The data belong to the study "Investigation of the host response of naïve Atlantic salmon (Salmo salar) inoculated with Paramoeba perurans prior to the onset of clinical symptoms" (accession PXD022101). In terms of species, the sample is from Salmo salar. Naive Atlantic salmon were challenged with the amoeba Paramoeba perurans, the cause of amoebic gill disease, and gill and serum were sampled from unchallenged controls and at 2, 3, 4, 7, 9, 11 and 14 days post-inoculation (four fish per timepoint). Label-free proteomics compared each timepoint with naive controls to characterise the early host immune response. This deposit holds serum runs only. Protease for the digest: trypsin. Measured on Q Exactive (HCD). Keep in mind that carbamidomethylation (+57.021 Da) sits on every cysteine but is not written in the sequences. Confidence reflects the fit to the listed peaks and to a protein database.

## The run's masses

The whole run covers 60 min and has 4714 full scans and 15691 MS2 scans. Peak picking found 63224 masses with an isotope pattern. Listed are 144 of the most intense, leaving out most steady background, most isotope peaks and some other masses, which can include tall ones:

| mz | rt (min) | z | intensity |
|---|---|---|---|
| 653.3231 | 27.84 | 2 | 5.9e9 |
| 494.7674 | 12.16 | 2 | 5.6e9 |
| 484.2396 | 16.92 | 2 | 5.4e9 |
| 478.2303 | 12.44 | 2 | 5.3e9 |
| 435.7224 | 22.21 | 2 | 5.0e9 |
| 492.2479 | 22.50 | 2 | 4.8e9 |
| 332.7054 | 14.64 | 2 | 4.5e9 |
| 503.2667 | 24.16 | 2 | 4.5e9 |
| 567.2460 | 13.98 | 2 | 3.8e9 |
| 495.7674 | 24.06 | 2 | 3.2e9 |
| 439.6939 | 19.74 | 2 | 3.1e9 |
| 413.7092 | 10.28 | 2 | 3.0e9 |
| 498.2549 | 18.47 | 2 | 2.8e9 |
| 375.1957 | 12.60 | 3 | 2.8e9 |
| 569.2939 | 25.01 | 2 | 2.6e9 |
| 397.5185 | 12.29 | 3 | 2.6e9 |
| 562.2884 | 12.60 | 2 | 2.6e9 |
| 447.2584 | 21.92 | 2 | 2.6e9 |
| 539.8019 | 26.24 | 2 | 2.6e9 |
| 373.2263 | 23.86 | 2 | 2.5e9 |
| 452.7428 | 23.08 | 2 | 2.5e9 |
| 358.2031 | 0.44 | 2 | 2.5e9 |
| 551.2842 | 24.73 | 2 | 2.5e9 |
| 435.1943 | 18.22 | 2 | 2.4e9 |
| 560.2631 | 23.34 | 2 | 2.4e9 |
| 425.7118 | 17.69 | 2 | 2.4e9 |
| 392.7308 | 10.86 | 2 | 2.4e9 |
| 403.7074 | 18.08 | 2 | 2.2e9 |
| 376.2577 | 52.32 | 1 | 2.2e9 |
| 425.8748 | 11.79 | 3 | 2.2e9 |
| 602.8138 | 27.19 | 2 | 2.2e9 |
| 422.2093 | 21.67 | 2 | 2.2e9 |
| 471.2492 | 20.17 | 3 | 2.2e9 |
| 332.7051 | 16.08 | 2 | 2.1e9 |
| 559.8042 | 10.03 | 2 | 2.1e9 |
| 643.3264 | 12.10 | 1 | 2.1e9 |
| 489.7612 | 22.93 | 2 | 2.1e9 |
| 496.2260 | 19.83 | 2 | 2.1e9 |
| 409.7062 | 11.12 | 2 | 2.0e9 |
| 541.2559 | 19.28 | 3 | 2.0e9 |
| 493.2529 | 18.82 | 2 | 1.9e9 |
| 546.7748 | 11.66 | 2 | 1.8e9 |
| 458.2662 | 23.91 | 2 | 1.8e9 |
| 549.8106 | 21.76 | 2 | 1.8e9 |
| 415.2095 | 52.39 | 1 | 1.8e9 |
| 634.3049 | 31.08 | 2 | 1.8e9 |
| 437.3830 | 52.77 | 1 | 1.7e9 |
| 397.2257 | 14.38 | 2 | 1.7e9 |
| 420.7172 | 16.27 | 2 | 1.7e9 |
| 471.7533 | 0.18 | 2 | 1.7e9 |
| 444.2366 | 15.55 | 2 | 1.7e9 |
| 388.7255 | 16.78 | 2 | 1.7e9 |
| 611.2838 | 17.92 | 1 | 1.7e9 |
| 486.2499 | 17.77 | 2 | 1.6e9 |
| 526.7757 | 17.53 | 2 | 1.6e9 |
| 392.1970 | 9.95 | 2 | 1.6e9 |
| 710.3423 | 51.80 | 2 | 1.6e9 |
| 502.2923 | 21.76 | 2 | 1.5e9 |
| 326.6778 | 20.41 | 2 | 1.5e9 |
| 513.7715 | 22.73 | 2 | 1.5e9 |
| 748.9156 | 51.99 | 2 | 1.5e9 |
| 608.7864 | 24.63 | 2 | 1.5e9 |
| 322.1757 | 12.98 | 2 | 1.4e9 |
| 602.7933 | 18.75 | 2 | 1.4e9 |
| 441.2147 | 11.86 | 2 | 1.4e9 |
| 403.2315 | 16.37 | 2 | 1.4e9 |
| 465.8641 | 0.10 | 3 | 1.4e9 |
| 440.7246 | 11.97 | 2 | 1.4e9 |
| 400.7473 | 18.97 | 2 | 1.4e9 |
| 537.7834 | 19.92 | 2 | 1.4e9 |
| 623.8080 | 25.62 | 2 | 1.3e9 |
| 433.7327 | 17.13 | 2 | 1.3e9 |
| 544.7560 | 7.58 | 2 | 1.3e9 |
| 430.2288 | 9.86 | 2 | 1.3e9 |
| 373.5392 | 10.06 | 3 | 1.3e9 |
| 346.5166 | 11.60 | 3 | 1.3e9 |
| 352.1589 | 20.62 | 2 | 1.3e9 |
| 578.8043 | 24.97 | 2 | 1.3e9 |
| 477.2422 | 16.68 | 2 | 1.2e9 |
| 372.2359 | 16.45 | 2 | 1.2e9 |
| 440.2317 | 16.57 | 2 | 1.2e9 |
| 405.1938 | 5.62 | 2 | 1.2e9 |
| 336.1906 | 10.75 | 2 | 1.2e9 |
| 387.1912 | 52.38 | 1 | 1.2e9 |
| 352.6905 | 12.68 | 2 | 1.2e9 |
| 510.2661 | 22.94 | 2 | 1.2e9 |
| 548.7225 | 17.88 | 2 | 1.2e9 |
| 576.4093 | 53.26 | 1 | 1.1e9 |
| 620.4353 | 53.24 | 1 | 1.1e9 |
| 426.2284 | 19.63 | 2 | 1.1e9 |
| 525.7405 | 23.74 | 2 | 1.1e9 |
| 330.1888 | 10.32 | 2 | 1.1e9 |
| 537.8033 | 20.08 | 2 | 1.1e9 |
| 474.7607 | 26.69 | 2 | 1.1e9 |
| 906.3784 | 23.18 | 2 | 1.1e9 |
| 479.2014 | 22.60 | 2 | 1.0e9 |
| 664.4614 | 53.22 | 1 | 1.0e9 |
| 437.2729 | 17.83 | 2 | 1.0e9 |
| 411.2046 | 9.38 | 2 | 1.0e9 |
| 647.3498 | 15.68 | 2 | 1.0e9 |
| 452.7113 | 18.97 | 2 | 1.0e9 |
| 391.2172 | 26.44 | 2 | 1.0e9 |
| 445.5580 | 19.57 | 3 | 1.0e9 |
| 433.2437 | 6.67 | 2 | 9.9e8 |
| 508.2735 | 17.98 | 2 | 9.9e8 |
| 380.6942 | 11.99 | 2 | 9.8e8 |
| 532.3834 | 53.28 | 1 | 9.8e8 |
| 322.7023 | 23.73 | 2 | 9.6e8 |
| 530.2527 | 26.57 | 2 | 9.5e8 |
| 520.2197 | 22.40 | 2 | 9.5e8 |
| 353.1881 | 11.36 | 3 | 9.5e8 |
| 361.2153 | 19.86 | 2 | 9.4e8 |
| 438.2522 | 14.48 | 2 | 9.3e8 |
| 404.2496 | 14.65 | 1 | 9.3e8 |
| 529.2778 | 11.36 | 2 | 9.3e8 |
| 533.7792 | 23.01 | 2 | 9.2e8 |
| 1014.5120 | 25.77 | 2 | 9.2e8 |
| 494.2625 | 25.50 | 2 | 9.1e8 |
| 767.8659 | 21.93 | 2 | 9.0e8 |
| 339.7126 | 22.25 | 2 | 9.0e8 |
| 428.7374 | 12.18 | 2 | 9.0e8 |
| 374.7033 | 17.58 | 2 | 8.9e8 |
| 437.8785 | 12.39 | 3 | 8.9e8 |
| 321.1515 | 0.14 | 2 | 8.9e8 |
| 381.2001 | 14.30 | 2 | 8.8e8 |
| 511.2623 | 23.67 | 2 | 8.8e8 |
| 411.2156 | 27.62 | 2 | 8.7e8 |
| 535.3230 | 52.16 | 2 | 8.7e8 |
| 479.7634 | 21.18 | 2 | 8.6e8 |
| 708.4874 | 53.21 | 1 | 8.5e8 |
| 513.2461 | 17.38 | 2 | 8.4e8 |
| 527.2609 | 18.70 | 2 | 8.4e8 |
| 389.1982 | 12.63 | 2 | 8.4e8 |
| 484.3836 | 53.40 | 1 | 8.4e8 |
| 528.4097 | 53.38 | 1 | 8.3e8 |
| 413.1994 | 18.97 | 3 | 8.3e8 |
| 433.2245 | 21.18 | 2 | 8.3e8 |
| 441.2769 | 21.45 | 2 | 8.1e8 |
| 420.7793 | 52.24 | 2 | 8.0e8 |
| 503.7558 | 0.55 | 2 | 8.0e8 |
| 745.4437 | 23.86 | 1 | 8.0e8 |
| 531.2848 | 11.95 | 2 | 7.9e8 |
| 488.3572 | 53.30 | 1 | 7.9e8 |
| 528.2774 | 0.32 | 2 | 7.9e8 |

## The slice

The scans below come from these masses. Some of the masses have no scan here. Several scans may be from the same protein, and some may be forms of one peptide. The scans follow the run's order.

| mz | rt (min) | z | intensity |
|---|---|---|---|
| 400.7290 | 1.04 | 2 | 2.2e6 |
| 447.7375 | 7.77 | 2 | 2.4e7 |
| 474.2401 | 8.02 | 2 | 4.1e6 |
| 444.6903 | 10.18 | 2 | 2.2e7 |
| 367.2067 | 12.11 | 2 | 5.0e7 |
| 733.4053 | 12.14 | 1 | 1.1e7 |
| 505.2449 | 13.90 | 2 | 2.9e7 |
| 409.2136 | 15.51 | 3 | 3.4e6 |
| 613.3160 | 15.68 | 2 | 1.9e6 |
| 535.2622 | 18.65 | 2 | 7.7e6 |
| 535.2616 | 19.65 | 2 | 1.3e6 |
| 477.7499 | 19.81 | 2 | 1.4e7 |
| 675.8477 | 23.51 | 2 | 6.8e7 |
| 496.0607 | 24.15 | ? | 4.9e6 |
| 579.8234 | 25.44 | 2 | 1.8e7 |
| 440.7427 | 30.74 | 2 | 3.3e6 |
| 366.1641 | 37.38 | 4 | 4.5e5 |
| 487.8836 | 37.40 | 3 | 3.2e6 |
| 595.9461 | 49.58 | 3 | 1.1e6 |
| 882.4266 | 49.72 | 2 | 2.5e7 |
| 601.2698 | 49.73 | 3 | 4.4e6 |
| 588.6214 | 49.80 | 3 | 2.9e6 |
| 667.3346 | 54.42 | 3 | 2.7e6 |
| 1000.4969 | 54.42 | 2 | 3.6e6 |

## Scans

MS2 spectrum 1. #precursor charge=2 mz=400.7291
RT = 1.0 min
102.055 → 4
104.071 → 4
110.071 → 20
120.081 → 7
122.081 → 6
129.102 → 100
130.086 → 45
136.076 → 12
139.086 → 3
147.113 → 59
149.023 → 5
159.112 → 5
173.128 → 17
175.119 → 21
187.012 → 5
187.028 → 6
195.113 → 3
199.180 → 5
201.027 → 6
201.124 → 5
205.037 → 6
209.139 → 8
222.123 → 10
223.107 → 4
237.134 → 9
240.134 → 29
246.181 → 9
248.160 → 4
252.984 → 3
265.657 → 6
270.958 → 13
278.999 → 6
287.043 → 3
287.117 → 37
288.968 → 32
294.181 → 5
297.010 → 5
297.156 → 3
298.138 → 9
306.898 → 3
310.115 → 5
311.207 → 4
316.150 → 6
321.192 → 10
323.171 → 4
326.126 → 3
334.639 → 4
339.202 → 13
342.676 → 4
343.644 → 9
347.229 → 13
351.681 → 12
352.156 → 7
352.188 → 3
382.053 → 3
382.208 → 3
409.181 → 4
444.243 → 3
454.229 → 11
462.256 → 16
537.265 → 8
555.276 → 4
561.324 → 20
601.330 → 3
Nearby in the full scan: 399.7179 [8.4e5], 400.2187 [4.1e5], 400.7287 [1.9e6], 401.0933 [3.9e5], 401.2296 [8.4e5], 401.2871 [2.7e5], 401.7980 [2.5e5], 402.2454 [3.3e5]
Best match: [-17.0265]-QKVDTVK (confidence 99%)
Marked peaks:
y1+	147.113
y2+	246.181
y3+	347.229
y4+	462.256
y5+	561.324
b2+	240.134
b3+	339.202
b4+	454.229
b5+	555.276
y1-H2O+	129.102
y1-NH3+	130.086
y4-H2O+	444.243
b2-H2O+	222.123
b2-NH3+	223.107
b3-H2O+	321.192
b5-H2O+	537.265
a3+	311.207
internal VDT-H2O	298.138
internal VDT	316.150

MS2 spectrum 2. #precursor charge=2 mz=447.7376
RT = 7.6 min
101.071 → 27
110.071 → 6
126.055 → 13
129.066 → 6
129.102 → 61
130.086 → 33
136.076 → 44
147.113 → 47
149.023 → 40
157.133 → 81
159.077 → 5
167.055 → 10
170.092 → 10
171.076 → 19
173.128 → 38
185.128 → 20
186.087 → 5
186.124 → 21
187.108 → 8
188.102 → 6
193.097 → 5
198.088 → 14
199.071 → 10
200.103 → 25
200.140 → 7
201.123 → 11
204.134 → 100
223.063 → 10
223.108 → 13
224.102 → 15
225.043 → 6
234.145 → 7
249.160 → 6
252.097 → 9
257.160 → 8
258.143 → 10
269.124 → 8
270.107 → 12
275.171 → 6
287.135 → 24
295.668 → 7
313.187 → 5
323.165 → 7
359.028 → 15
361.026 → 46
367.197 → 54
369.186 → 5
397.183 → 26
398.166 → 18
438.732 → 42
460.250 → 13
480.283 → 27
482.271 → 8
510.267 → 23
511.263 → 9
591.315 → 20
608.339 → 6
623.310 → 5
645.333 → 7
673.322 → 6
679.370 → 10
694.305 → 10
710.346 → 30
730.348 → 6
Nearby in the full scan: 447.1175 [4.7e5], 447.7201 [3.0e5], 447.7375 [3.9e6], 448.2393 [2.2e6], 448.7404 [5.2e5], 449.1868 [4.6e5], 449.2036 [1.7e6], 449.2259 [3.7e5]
Best match: QSAQLYGK (confidence 99%)
Marked peaks:
y1+	147.113
y2+	204.134
y3+	367.197
y4+	480.283
y5+	608.339
y6+	679.370
b3+	287.135
y1-H2O+	129.102
y1-NH3+	130.086
y2-H2O+	186.124
y2-NH3+	187.108
y5-NH3+	591.315
b2-H2O+	198.088
b2-NH3+	199.071
b3-H2O+	269.124
b3-NH3+	270.107
b4-H2O+	397.183
b4-NH3+	398.166
b5-H2O+	510.267
b7-H2O+	730.348
a1+	101.071
a2+	188.102
precursor-H2O++	438.732
internal SA	159.077
internal AQ	200.103
internal AQL	313.187
Y immonium	136.076

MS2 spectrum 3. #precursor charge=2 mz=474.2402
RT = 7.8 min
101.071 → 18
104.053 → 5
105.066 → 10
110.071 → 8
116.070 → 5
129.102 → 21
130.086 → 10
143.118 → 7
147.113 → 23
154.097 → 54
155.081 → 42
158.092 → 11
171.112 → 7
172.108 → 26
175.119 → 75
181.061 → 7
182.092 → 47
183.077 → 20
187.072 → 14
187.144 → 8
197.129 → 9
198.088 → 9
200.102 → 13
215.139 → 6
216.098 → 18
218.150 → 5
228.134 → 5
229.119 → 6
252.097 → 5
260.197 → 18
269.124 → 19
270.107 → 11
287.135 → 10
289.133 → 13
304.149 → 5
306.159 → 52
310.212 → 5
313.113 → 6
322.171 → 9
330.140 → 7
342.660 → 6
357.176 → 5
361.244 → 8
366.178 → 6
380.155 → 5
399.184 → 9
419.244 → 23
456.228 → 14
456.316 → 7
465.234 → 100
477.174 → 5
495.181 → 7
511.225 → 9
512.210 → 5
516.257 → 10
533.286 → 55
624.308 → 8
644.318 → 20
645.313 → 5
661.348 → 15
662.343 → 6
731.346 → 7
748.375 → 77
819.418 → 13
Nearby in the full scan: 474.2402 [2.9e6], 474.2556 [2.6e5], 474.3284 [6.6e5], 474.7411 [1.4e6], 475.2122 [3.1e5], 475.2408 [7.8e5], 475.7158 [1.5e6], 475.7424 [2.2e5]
Best match: QASQNIMR (confidence 99%)
Marked peaks:
y1+	175.119
y2+	306.159
y3+	419.244
y4+	533.286
y5+	661.348
y6+	748.375
y7+	819.418
b2+	200.102
b3+	287.135
y1-NH3+	158.092
y2-NH3+	289.133
y4-NH3+	516.257
y5-NH3+	644.318
y6-NH3+	731.346
y6-NH3++	366.178
b2-H2O+	182.092
b2-NH3+	183.077
b3-H2O+	269.124
b3-NH3+	270.107
b5-H2O+	511.225
b5-NH3+	512.210
b6-H2O+	624.308
a1+	101.071
a2+	172.108
precursor-H2O++	465.234
internal SQ-H2O	198.088
internal SQ	216.098
internal NI	228.134
internal SQN	330.140
M immonium	104.053

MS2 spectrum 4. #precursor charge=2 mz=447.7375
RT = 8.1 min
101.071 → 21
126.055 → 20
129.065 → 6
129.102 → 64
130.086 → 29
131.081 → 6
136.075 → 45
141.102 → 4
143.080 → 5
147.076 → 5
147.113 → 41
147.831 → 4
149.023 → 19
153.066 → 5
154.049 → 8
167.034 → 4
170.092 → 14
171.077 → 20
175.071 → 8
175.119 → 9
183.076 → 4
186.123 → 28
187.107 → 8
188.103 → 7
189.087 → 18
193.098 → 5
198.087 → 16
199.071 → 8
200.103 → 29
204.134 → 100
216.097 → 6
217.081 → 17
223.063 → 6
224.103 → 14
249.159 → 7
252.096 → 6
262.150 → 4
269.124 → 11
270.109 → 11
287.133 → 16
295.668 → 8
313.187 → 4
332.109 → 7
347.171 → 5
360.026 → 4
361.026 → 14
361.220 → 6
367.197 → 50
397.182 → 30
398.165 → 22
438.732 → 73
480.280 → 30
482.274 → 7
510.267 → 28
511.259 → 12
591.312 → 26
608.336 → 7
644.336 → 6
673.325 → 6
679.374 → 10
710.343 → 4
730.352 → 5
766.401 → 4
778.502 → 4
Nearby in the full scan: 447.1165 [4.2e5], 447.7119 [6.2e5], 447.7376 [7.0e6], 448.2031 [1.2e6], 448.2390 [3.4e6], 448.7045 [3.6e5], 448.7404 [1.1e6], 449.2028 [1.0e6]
Same precursor as scan 2. Recurring here: that scan's b3+, y1+, y2+, y3+, y4+, y5+ and y6+.
Best match: QSAQLYGK (confidence 99%)
Marked peaks:
y1+	147.113
y2+	204.134
y3+	367.197
y4+	480.280
y5+	608.336
y6+	679.374
y7+	766.401
b2+	216.097
b3+	287.133
y1-H2O+	129.102
y1-NH3+	130.086
y2-H2O+	186.123
y2-NH3+	187.107
y5-NH3+	591.312
b2-H2O+	198.087
b2-NH3+	199.071
b3-H2O+	269.124
b3-NH3+	270.109
b4-H2O+	397.182
b4-NH3+	398.165
b5-H2O+	510.267
b6-H2O+	673.325
b7-H2O+	730.352
a1+	101.071
a2+	188.103
precursor-H2O++	438.732
internal AQ	200.103
internal AQL	313.187
Y immonium	136.075

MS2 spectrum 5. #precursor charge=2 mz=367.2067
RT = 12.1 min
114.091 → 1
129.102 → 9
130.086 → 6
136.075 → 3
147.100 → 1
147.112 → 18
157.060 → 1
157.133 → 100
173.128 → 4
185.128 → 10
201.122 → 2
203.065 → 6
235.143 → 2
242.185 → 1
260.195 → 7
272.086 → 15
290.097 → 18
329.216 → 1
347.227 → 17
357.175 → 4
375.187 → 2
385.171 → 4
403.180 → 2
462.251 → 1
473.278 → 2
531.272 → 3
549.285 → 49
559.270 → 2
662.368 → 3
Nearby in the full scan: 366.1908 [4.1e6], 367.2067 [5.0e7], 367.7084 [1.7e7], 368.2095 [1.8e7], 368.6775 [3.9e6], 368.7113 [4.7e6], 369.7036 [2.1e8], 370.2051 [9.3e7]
Best match: AISDSLK (confidence 99%)
Marked peaks:
y1+	147.112
y2+	260.195
y3+	347.227
y4+	462.251
y5+	549.285
y6+	662.368
b2+	185.128
y1-H2O+	129.102
y1-NH3+	130.086
y2-H2O+	242.185
y3-H2O+	329.216
y5-H2O+	531.272
a2+	157.133
internal IS-CO	173.128
internal IS	201.122
internal SD	203.065
internal SDS-H2O	272.086
internal SDS	290.097
internal ISDS	403.180

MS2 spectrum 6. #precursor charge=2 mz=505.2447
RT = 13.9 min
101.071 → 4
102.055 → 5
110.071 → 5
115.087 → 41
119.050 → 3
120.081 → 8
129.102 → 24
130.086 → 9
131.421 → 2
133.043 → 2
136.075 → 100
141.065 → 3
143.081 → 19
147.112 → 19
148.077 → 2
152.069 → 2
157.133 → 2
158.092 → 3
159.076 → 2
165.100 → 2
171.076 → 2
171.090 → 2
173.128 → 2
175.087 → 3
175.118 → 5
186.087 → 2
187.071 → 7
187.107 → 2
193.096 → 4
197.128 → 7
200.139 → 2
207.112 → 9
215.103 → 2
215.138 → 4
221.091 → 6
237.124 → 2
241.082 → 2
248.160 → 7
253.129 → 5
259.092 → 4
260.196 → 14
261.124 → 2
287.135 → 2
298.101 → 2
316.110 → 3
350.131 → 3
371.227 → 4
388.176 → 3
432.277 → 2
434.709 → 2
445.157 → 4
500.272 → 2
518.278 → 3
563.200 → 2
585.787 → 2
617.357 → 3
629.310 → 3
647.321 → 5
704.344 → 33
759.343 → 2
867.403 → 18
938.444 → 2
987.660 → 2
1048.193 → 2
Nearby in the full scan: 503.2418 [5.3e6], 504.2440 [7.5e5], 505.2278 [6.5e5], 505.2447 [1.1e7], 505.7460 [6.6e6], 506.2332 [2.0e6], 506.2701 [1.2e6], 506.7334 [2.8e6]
Best match: AAYGEEELK (confidence 99%)
Marked peaks:
y1+	147.112
y2+	260.196
y4+	518.278
y5+	647.321
y6+	704.344
y7+	867.403
y8+	938.444
b2+	143.081
y1-H2O+	129.102
y1-NH3+	130.086
y3-H2O+	371.227
y4-H2O+	500.272
y5-H2O+	629.310
a2+	115.087
internal GE-CO	159.076
internal GE	187.071
internal YG-CO	193.096
internal YG	221.091
internal EE-H2O	241.082
internal EE	259.092
internal GEE-H2O	298.101
internal GEE	316.110
internal YGE	350.131
internal GEEE	445.157
E immonium	102.055
Y immonium	136.075

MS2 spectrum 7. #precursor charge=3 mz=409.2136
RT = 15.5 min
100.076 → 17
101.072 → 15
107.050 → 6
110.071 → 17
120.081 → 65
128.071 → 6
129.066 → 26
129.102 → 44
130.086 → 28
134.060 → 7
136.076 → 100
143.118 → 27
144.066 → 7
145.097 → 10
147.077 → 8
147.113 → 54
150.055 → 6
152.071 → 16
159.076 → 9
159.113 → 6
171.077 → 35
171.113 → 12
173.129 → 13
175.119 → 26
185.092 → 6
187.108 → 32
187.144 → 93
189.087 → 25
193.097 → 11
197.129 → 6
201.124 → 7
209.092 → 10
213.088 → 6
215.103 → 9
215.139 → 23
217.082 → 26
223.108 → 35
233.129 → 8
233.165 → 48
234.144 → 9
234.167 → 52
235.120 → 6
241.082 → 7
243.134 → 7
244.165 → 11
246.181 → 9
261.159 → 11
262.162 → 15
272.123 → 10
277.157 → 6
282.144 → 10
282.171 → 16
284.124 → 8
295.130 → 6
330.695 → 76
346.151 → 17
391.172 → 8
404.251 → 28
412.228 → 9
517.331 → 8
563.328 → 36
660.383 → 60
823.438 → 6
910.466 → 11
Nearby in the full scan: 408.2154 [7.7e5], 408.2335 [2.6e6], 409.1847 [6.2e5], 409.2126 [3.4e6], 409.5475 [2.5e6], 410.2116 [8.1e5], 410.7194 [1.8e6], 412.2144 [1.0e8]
Best match: TDVSYPPYKR (confidence 99%)
Marked peaks:
y1+	175.119
y4+	563.328
y4++	282.171
y5+	660.383
y5++	330.695
y6+	823.438
y6++	412.228
y7+	910.466
b2+	217.082
a2+	189.087
Y immonium	136.076

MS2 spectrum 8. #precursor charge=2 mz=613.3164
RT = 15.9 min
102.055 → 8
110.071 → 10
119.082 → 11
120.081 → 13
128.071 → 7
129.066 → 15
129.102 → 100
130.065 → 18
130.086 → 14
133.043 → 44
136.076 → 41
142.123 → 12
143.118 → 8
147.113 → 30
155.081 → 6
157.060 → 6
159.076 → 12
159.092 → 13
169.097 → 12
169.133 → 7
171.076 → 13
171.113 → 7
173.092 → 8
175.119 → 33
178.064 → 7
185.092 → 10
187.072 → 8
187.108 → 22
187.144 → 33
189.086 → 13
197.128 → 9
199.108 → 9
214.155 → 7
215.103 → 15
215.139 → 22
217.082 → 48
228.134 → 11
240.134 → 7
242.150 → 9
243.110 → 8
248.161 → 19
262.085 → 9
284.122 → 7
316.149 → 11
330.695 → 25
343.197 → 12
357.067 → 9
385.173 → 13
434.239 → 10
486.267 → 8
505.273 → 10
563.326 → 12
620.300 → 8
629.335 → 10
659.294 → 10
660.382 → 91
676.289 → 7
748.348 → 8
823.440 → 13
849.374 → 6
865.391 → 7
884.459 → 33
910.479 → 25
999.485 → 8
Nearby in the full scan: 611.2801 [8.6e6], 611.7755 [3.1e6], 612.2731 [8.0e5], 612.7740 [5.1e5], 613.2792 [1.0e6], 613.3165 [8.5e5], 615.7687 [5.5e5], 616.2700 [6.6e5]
The same neutral mass as scan 7, at another charge and at about the same time. The peaks in common include that scan's b2+, y1+, y4+, y5+, y5++, y6+ and y7+.
Best match: TDVSYPPYKR (confidence 99%)
Marked peaks:
y1+	175.119
y4+	563.326
y5+	660.382
y5++	330.695
y6+	823.440
y7+	910.479
y8++	505.273
b2+	217.082
b3+	316.149
b4-H2O+	385.173
a2+	189.086
internal PPYK	486.267
Y immonium	136.076

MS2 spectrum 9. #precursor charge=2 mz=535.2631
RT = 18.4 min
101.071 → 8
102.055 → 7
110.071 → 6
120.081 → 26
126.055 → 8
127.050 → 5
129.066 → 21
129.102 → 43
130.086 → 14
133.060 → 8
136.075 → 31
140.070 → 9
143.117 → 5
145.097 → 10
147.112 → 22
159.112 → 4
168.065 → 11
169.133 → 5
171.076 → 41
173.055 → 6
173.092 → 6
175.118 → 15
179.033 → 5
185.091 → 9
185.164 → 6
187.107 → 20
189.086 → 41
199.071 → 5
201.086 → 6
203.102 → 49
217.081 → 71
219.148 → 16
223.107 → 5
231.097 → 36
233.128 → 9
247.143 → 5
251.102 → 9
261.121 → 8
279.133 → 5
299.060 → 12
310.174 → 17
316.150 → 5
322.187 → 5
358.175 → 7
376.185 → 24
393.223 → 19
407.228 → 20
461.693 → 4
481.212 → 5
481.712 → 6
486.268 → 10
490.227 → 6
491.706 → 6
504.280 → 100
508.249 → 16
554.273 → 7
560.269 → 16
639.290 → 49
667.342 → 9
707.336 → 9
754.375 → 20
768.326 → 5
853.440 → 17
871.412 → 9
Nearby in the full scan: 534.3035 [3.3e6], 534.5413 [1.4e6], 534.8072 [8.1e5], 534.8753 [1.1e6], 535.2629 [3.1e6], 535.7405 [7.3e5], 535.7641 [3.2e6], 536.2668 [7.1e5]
Against scan 8, this peptide measures about 156.11 Da lighter. Shared peaks include that scan's b2+ and b3+. Moved by the same mass: that scan's y4+ to 407.228 (y3+ here), y5+ to 504.280 (y4+ here), y6+ to 667.342 (y5+ here), y7+ to 754.375 (y6+ here).
Best match: TDVSYPPYK (confidence 99%)
Marked peaks:
y1+	147.112
y2+	310.174
y3+	407.228
y4+	504.280
y5+	667.342
y6+	754.375
y7+	853.440
b2+	217.081
b3+	316.150
y1-H2O+	129.102
y1-NH3+	130.086
y4-H2O+	486.268
b2-H2O+	199.071
a2+	189.086
internal YPP	358.175
Y immonium	136.075

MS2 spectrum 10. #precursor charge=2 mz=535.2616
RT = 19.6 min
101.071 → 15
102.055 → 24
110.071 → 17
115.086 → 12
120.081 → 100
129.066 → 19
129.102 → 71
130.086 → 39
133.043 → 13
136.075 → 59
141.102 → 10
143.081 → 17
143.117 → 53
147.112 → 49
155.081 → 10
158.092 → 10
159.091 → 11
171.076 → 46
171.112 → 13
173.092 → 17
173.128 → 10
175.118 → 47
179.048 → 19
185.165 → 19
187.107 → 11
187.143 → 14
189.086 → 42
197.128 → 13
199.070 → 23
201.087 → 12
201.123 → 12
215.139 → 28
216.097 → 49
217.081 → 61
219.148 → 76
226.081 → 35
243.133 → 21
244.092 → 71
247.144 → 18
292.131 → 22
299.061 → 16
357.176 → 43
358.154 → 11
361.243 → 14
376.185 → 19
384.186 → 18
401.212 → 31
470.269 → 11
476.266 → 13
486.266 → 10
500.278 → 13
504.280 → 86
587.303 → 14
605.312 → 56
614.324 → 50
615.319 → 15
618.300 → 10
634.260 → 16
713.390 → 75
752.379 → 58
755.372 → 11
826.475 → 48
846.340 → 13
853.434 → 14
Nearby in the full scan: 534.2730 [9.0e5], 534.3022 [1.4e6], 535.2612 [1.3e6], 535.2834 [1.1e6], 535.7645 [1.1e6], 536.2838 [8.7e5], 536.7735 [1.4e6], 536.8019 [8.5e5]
Same precursor as scan 9. Shared peaks include scan 9's b2+, y1+, y4+ and y7+.
Best match: TDVSYPPYK (confidence 90%)
Marked peaks:
y1+	147.112
y4+	504.280
y7+	853.434
b2+	217.081
y1-H2O+	129.102
y1-NH3+	130.086
b2-H2O+	199.070
a2+	189.086
Y immonium	136.075

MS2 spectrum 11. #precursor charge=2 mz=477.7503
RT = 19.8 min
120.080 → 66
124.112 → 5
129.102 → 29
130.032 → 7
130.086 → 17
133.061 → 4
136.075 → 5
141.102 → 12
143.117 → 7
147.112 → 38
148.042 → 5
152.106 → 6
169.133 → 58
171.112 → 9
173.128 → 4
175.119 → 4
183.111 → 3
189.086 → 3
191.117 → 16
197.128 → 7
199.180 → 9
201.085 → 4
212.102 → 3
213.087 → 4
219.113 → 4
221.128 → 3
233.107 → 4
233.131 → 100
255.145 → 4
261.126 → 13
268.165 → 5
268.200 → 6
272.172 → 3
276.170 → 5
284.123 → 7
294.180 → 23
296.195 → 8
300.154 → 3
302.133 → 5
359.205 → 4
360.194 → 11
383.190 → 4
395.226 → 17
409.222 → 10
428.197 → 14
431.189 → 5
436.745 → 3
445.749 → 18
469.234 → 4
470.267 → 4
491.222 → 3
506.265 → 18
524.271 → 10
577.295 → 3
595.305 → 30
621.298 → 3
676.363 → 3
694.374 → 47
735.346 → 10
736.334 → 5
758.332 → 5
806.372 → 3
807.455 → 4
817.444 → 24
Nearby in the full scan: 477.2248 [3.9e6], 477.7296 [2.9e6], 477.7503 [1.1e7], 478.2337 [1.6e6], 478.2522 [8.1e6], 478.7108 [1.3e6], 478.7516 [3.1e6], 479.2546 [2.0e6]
Best match: M[+15.9949]IVAETFK (confidence 99%)
Marked peaks:
y1+	147.112
y2+	294.180
y3+	395.226
y4+	524.271
y5+	595.305
y6+	694.374
y7+	807.455
b2+	261.126
b3+	360.194
y1-H2O+	129.102
y1-NH3+	130.086
y2-H2O+	276.170
y5-H2O+	577.295
y6-H2O+	676.363
b2-CH4SO+	197.128
b3-CH4SO+	296.195
a2+	233.131
precursor-CH4SO++	445.749
precursor-NH3++	469.234
internal VA-CO	143.117
internal VA	171.112
internal AE	201.085
internal AET-H2O	284.123
internal VAE	300.154
internal AET	302.133
F immonium	120.080

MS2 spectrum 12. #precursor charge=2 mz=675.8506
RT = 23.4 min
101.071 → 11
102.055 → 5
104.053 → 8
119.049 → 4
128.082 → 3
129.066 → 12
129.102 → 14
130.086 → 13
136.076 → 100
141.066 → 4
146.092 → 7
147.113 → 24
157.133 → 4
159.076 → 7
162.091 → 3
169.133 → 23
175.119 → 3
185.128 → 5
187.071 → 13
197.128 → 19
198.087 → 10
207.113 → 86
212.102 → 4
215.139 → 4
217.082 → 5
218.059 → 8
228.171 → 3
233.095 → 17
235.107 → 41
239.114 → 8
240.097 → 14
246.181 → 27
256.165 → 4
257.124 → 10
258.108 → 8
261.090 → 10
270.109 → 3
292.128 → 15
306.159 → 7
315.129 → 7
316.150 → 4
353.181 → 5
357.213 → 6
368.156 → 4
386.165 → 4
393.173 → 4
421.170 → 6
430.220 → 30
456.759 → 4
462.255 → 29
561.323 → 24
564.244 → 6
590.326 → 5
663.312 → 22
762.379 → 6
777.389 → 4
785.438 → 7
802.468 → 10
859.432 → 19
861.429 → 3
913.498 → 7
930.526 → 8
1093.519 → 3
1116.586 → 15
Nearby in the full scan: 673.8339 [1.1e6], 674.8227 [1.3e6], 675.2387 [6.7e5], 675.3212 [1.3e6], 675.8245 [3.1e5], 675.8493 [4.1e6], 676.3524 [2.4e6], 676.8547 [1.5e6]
Best match: YAGEQQIVSEVK (confidence 99%)
Marked peaks:
y1+	147.113
y2+	246.181
y4+	462.255
y5+	561.323
y7+	802.468
y8+	930.526
y10+	1116.586
b2+	235.107
b3+	292.128
b4+	421.170
y1-H2O+	129.102
y1-NH3+	130.086
y2-H2O+	228.171
y3-H2O+	357.213
y7-NH3+	785.438
y8-NH3+	913.498
y8-H2O++	456.759
a2+	207.113
a4+	393.173
internal AG	129.066
internal GE-CO	159.076
internal GE	187.071
internal SE	217.082
internal EQ-H2O	240.097
internal QQ	257.124
internal EQ	258.108
internal GEQ	315.129
internal VSE	316.150
internal EQQ-H2O	368.156
internal EQQ	386.165
Q immonium	101.071
E immonium	102.055
Y immonium	136.076

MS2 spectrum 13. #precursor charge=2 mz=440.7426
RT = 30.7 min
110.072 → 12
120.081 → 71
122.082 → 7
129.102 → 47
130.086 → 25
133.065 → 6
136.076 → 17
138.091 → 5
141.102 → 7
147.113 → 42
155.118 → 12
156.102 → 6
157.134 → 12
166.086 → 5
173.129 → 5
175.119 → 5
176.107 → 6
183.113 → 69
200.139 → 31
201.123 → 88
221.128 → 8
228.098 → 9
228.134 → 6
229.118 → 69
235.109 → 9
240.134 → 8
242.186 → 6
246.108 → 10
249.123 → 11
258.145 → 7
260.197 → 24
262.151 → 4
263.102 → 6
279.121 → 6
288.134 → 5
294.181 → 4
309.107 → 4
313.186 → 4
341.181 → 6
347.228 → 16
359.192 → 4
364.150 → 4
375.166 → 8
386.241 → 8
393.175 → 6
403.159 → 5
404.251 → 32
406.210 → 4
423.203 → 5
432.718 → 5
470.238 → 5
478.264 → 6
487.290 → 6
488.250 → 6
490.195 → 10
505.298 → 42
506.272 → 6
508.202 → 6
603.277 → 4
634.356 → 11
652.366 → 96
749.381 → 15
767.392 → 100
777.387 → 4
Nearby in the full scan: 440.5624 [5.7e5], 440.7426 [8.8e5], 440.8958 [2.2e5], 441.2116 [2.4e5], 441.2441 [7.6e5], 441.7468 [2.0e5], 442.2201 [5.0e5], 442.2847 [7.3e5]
Best match: IDFTGSLK (confidence 99%)
Marked peaks:
y1+	147.113
y2+	260.197
y3+	347.228
y4+	404.251
y5+	505.298
y6+	652.366
y7+	767.392
b2+	229.118
y1-H2O+	129.102
y1-NH3+	130.086
y2-H2O+	242.186
y4-H2O+	386.241
y5-H2O+	487.290
y6-H2O+	634.356
y7-H2O+	749.381
b6-H2O+	603.277
a2+	201.123
internal FT-CO	221.128
internal TGS-H2O	228.098
internal DF-CO	235.109
internal GSL-H2O	240.134
internal TGS	246.108
internal FT	249.123
internal GSL	258.145
internal DF	263.102
internal TGSL	359.192
internal DFT	364.150
internal FTGS	393.175
F immonium	120.081

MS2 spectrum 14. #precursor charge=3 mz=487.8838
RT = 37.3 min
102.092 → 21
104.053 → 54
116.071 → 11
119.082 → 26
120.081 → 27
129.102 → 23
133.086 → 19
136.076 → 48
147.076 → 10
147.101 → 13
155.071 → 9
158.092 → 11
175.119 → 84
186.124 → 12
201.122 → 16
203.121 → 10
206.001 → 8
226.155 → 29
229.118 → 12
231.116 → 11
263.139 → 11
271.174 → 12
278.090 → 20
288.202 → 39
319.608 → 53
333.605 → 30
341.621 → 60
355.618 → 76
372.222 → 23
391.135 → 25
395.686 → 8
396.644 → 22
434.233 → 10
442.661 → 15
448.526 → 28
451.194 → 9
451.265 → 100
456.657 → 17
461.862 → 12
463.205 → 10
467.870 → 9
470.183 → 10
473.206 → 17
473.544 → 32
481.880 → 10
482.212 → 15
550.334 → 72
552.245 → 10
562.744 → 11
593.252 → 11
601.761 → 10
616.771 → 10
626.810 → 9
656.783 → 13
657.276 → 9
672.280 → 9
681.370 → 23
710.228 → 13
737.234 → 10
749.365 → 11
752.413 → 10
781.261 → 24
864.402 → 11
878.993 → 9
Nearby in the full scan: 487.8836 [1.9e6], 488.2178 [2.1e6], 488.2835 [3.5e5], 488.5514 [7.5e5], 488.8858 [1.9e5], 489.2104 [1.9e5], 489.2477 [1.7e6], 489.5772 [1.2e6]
Best match: TQESPEAMVYLR + a calcium ion in place of two protons (+37.947 Da) (site open) (confidence 90%)
Marked peaks:
y1+	175.119
y2+	288.202
y3+	451.265
y4+	550.334
y5+	681.370
y6+	752.413
y9++	552.245
y10++	616.771
b6+	710.228
b7+	781.261
y1-NH3+	158.092
y2-NH3+	271.174
y3-NH3+	434.233
y7-H2O++	451.194
y11-NH3++	672.280
precursor-H2O+++	481.880
precursor-NH3+++	482.212
internal MV-CO	203.121
internal MV	231.116
internal VY	263.139
M immonium	104.053
Y immonium	136.076

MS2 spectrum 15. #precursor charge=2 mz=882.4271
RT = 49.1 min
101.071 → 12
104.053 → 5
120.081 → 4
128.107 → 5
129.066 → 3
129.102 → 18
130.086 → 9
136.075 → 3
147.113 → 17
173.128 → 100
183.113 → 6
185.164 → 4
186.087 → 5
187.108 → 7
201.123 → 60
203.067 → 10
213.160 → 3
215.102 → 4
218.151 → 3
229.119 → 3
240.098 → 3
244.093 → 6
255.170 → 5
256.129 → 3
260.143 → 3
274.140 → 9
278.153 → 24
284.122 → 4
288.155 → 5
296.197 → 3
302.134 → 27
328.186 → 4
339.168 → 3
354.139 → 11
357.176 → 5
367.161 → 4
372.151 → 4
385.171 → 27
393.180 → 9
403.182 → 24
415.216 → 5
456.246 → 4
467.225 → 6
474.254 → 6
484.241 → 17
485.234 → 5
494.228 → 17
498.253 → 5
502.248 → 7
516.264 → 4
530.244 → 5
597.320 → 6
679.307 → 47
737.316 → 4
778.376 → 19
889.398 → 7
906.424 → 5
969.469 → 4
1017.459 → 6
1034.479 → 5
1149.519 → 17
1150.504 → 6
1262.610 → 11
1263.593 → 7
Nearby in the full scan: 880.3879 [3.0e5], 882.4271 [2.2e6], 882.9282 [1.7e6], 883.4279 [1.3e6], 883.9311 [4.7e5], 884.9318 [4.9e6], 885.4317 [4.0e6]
Best match: TVSDVLDQQVGQTDMK (confidence 99%)
Marked peaks:
y1+	147.113
y2+	278.153
y3+	393.180
y4+	494.228
y6+	679.307
y7+	778.376
y10+	1149.519
y11+	1262.610
b2+	201.123
b3+	288.155
b4+	403.182
b5+	502.248
y1-H2O+	129.102
y1-NH3+	130.086
y2-H2O+	260.143
y9-NH3+	1017.459
b2-H2O+	183.113
b4-H2O+	385.171
b5-H2O+	484.241
b6-H2O+	597.320
a2+	173.128
a5+	474.254
internal VL-CO	185.164
internal GQ	186.087
internal VS	187.108
internal SD	203.067
internal VL	213.160
internal DV	215.102
internal LD	229.119
internal DQ	244.093
internal VSD-H2O	284.122
internal VSD	302.134
internal DVL	328.186
internal LDQ	357.176
internal DQQ	372.151
internal SDVL	415.216
internal VLDQ	456.246
internal LDQQ	485.234
Q immonium	101.071
M immonium	104.053

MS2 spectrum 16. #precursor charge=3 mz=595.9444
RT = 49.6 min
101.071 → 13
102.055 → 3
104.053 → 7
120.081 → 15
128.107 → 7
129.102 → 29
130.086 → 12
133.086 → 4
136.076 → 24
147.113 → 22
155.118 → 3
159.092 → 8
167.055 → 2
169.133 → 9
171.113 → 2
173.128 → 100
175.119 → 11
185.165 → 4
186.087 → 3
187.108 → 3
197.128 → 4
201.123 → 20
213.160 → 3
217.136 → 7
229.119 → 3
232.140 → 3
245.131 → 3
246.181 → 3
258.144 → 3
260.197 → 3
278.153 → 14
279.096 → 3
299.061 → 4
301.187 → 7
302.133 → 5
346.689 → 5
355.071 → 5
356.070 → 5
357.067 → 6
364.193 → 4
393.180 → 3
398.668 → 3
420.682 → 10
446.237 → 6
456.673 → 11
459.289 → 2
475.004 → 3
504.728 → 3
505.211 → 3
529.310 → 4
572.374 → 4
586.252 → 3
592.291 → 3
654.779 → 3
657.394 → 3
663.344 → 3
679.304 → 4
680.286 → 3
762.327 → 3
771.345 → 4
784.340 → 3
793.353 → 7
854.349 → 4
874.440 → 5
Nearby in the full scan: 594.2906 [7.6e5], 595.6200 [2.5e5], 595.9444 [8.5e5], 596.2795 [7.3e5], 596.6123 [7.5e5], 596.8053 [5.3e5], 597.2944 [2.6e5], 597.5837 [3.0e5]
Best match: TVSDVLDQQVGQTDMK plus a sodium ion in place of a proton (+21.982 Da), site not determined (confidence 40%)
Marked peaks:
y1+	147.113
y2+	278.153
y3+	393.180
y6+	679.304
y10++	586.252
y14++	793.353
b2+	201.123
y1-H2O+	129.102
y1-NH3+	130.086
a2+	173.128
internal VL-CO	185.165
internal GQ	186.087
internal VS	187.108
internal VL	213.160
internal VSD	302.133
Q immonium	101.071
M immonium	104.053

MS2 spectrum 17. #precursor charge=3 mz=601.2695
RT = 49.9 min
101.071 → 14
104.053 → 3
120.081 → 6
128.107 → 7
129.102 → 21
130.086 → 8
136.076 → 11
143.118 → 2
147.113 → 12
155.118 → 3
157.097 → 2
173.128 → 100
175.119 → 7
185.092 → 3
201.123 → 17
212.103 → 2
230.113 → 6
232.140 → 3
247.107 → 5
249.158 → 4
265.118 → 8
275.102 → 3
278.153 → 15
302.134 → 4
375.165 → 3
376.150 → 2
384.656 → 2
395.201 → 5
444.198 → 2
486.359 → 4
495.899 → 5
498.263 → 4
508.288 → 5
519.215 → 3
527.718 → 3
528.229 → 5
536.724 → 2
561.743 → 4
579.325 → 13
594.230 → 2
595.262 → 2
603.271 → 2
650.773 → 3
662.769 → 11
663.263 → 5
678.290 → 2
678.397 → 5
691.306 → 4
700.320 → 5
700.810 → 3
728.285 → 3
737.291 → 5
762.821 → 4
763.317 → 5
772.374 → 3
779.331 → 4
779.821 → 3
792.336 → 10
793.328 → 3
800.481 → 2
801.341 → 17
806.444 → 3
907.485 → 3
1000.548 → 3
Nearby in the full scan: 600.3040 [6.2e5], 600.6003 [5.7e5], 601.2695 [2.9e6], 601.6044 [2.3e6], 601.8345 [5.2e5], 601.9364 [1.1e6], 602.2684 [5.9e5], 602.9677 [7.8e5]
Best match: TVSDVLDQQVGQTDMK with a calcium ion in place of two protons (+37.947 Da); the site is not settled (confidence 40%)
Marked peaks:
y1+	147.113
y2+	278.153
y10++	594.230
y11++	650.773
y12++	700.320
y14++	801.341
b2+	201.123
y1-H2O+	129.102
y1-NH3+	130.086
y3-H2O+	375.165
y3-NH3+	376.150
y12-H2O++	691.306
y14-H2O++	792.336
a2+	173.128
precursor-H2O+++	595.262
internal VG	157.097
internal QT-H2O	212.103
internal QT	230.113
internal VSD	302.134
Q immonium	101.071
M immonium	104.053

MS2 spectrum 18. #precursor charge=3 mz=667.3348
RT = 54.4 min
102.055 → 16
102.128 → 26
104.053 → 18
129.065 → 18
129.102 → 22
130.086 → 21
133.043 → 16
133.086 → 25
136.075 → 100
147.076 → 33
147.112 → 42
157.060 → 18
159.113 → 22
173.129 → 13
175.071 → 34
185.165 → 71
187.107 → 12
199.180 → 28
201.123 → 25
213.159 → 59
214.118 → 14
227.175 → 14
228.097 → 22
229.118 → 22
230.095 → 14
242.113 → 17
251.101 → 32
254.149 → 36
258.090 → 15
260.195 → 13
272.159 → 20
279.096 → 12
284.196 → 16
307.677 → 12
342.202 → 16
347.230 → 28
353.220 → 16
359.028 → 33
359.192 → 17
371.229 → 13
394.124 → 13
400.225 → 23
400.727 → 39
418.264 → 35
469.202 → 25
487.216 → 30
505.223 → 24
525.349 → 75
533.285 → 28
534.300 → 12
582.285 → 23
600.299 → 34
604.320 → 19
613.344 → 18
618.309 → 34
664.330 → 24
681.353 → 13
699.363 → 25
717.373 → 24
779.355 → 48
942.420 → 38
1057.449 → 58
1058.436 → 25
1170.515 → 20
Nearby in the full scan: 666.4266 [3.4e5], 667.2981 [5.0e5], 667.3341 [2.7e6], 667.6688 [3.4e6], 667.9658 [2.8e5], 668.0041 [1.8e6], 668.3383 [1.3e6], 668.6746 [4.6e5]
Best match: SSATSAIVLLDYDMDASIK (confidence 99%)
Marked peaks:
y1+	147.112
y2+	260.195
y3+	347.230
y4+	418.264
y5+	533.285
y6+	664.330
y7+	779.355
y8+	942.420
y9+	1057.449
y10+	1170.515
b2+	175.071
b6+	505.223
b7+	618.309
b8+	717.373
y1-H2O+	129.102
y1-NH3+	130.086
y4-NH3++	201.123
b2-H2O+	157.060
b3-H2O+	228.097
b6-H2O+	487.216
b7-H2O+	600.299
b8-H2O+	699.363
a2+	147.076
internal IV-CO	185.165
internal LL-CO	199.180
internal IV	213.159
internal LL	227.175
internal LD	229.118
internal DY-CO	251.101
internal SAI-H2O	254.149
internal SAI	272.159
internal DY	279.096
internal AIV	284.196
internal LLD	342.202
internal SAIV	371.229
internal DYD	394.124
M immonium	104.053
Y immonium	136.075

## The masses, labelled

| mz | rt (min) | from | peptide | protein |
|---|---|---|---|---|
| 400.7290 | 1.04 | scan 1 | [-17.0265]-QKVDTVK | apobb.1 |
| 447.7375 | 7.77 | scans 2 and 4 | QSAQLYGK | apobb.1 |
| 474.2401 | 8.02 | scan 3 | QASQNIMR | apobb.1 |
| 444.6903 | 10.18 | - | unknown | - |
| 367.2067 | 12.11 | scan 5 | AISDSLK | apobb.1 |
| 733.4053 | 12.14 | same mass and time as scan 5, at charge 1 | AISDSLK | apobb.1 |
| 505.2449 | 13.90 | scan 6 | AAYGEEELK | apobb.1 |
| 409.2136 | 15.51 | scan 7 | TDVSYPPYKR | C1QC |
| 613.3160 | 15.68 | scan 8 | TDVSYPPYKR | C1QC |
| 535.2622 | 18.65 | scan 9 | TDVSYPPYK | C1QC |
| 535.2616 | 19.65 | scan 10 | TDVSYPPYK | C1QC |
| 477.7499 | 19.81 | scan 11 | M[+15.9949]IVAETFK | apobb.1 |
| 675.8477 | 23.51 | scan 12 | YAGEQQIVSEVK | apobb.1 |
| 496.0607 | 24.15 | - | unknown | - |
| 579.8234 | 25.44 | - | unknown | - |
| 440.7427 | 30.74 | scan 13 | IDFTGSLK | apobb.1 |
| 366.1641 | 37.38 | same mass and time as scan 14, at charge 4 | TQESPEAMVYLR with a calcium ion in place of two protons (+37.947 Da) (unlocalised) | apobb.1 |
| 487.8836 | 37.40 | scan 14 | TQESPEAMVYLR, carrying a calcium ion in place of two protons (+37.947 Da) at an undetermined site | apobb.1 |
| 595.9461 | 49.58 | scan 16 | TVSDVLDQQVGQTDMK, carrying a sodium ion in place of a proton (+21.982 Da) at an undetermined site (only a guess) | apobb.1, if the peptide is right |
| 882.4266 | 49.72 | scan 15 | TVSDVLDQQVGQTDMK | apobb.1 |
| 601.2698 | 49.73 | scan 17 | TVSDVLDQQVGQTDMK + a calcium ion in place of two protons (+37.947 Da) (site open) (only a guess) | apobb.1, if the peptide is right |
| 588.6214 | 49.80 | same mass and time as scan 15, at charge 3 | TVSDVLDQQVGQTDMK | apobb.1 |
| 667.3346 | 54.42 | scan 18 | SSATSAIVLLDYDMDASIK | apobb.1 |
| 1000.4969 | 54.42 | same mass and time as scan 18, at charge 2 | SSATSAIVLLDYDMDASIK | apobb.1 |

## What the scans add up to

- Scans 1, 2, 3, 4, 5, 6, 11, 12, 13, 14, 15 and 18: 11 peptides of Apolipoprotein B-100 isoform X1 (apobb.1, A0A1S3M8X5). These scans cover residues 720-727, 742-753, 1005-1011, 1175-1190, 1727-1743, 1829-1836, 2377-2383, 2427-2438, 2664-2671 and 3358-3376 of its 3630 residues. Scans 16 and 17 may belong here too.
- Scans 7, 8, 9 and 10: 2 peptides of Complement C1q subcomponent subunit C (C1QC, B5X3K9). These scans cover residues 121-130 of its 247 residues.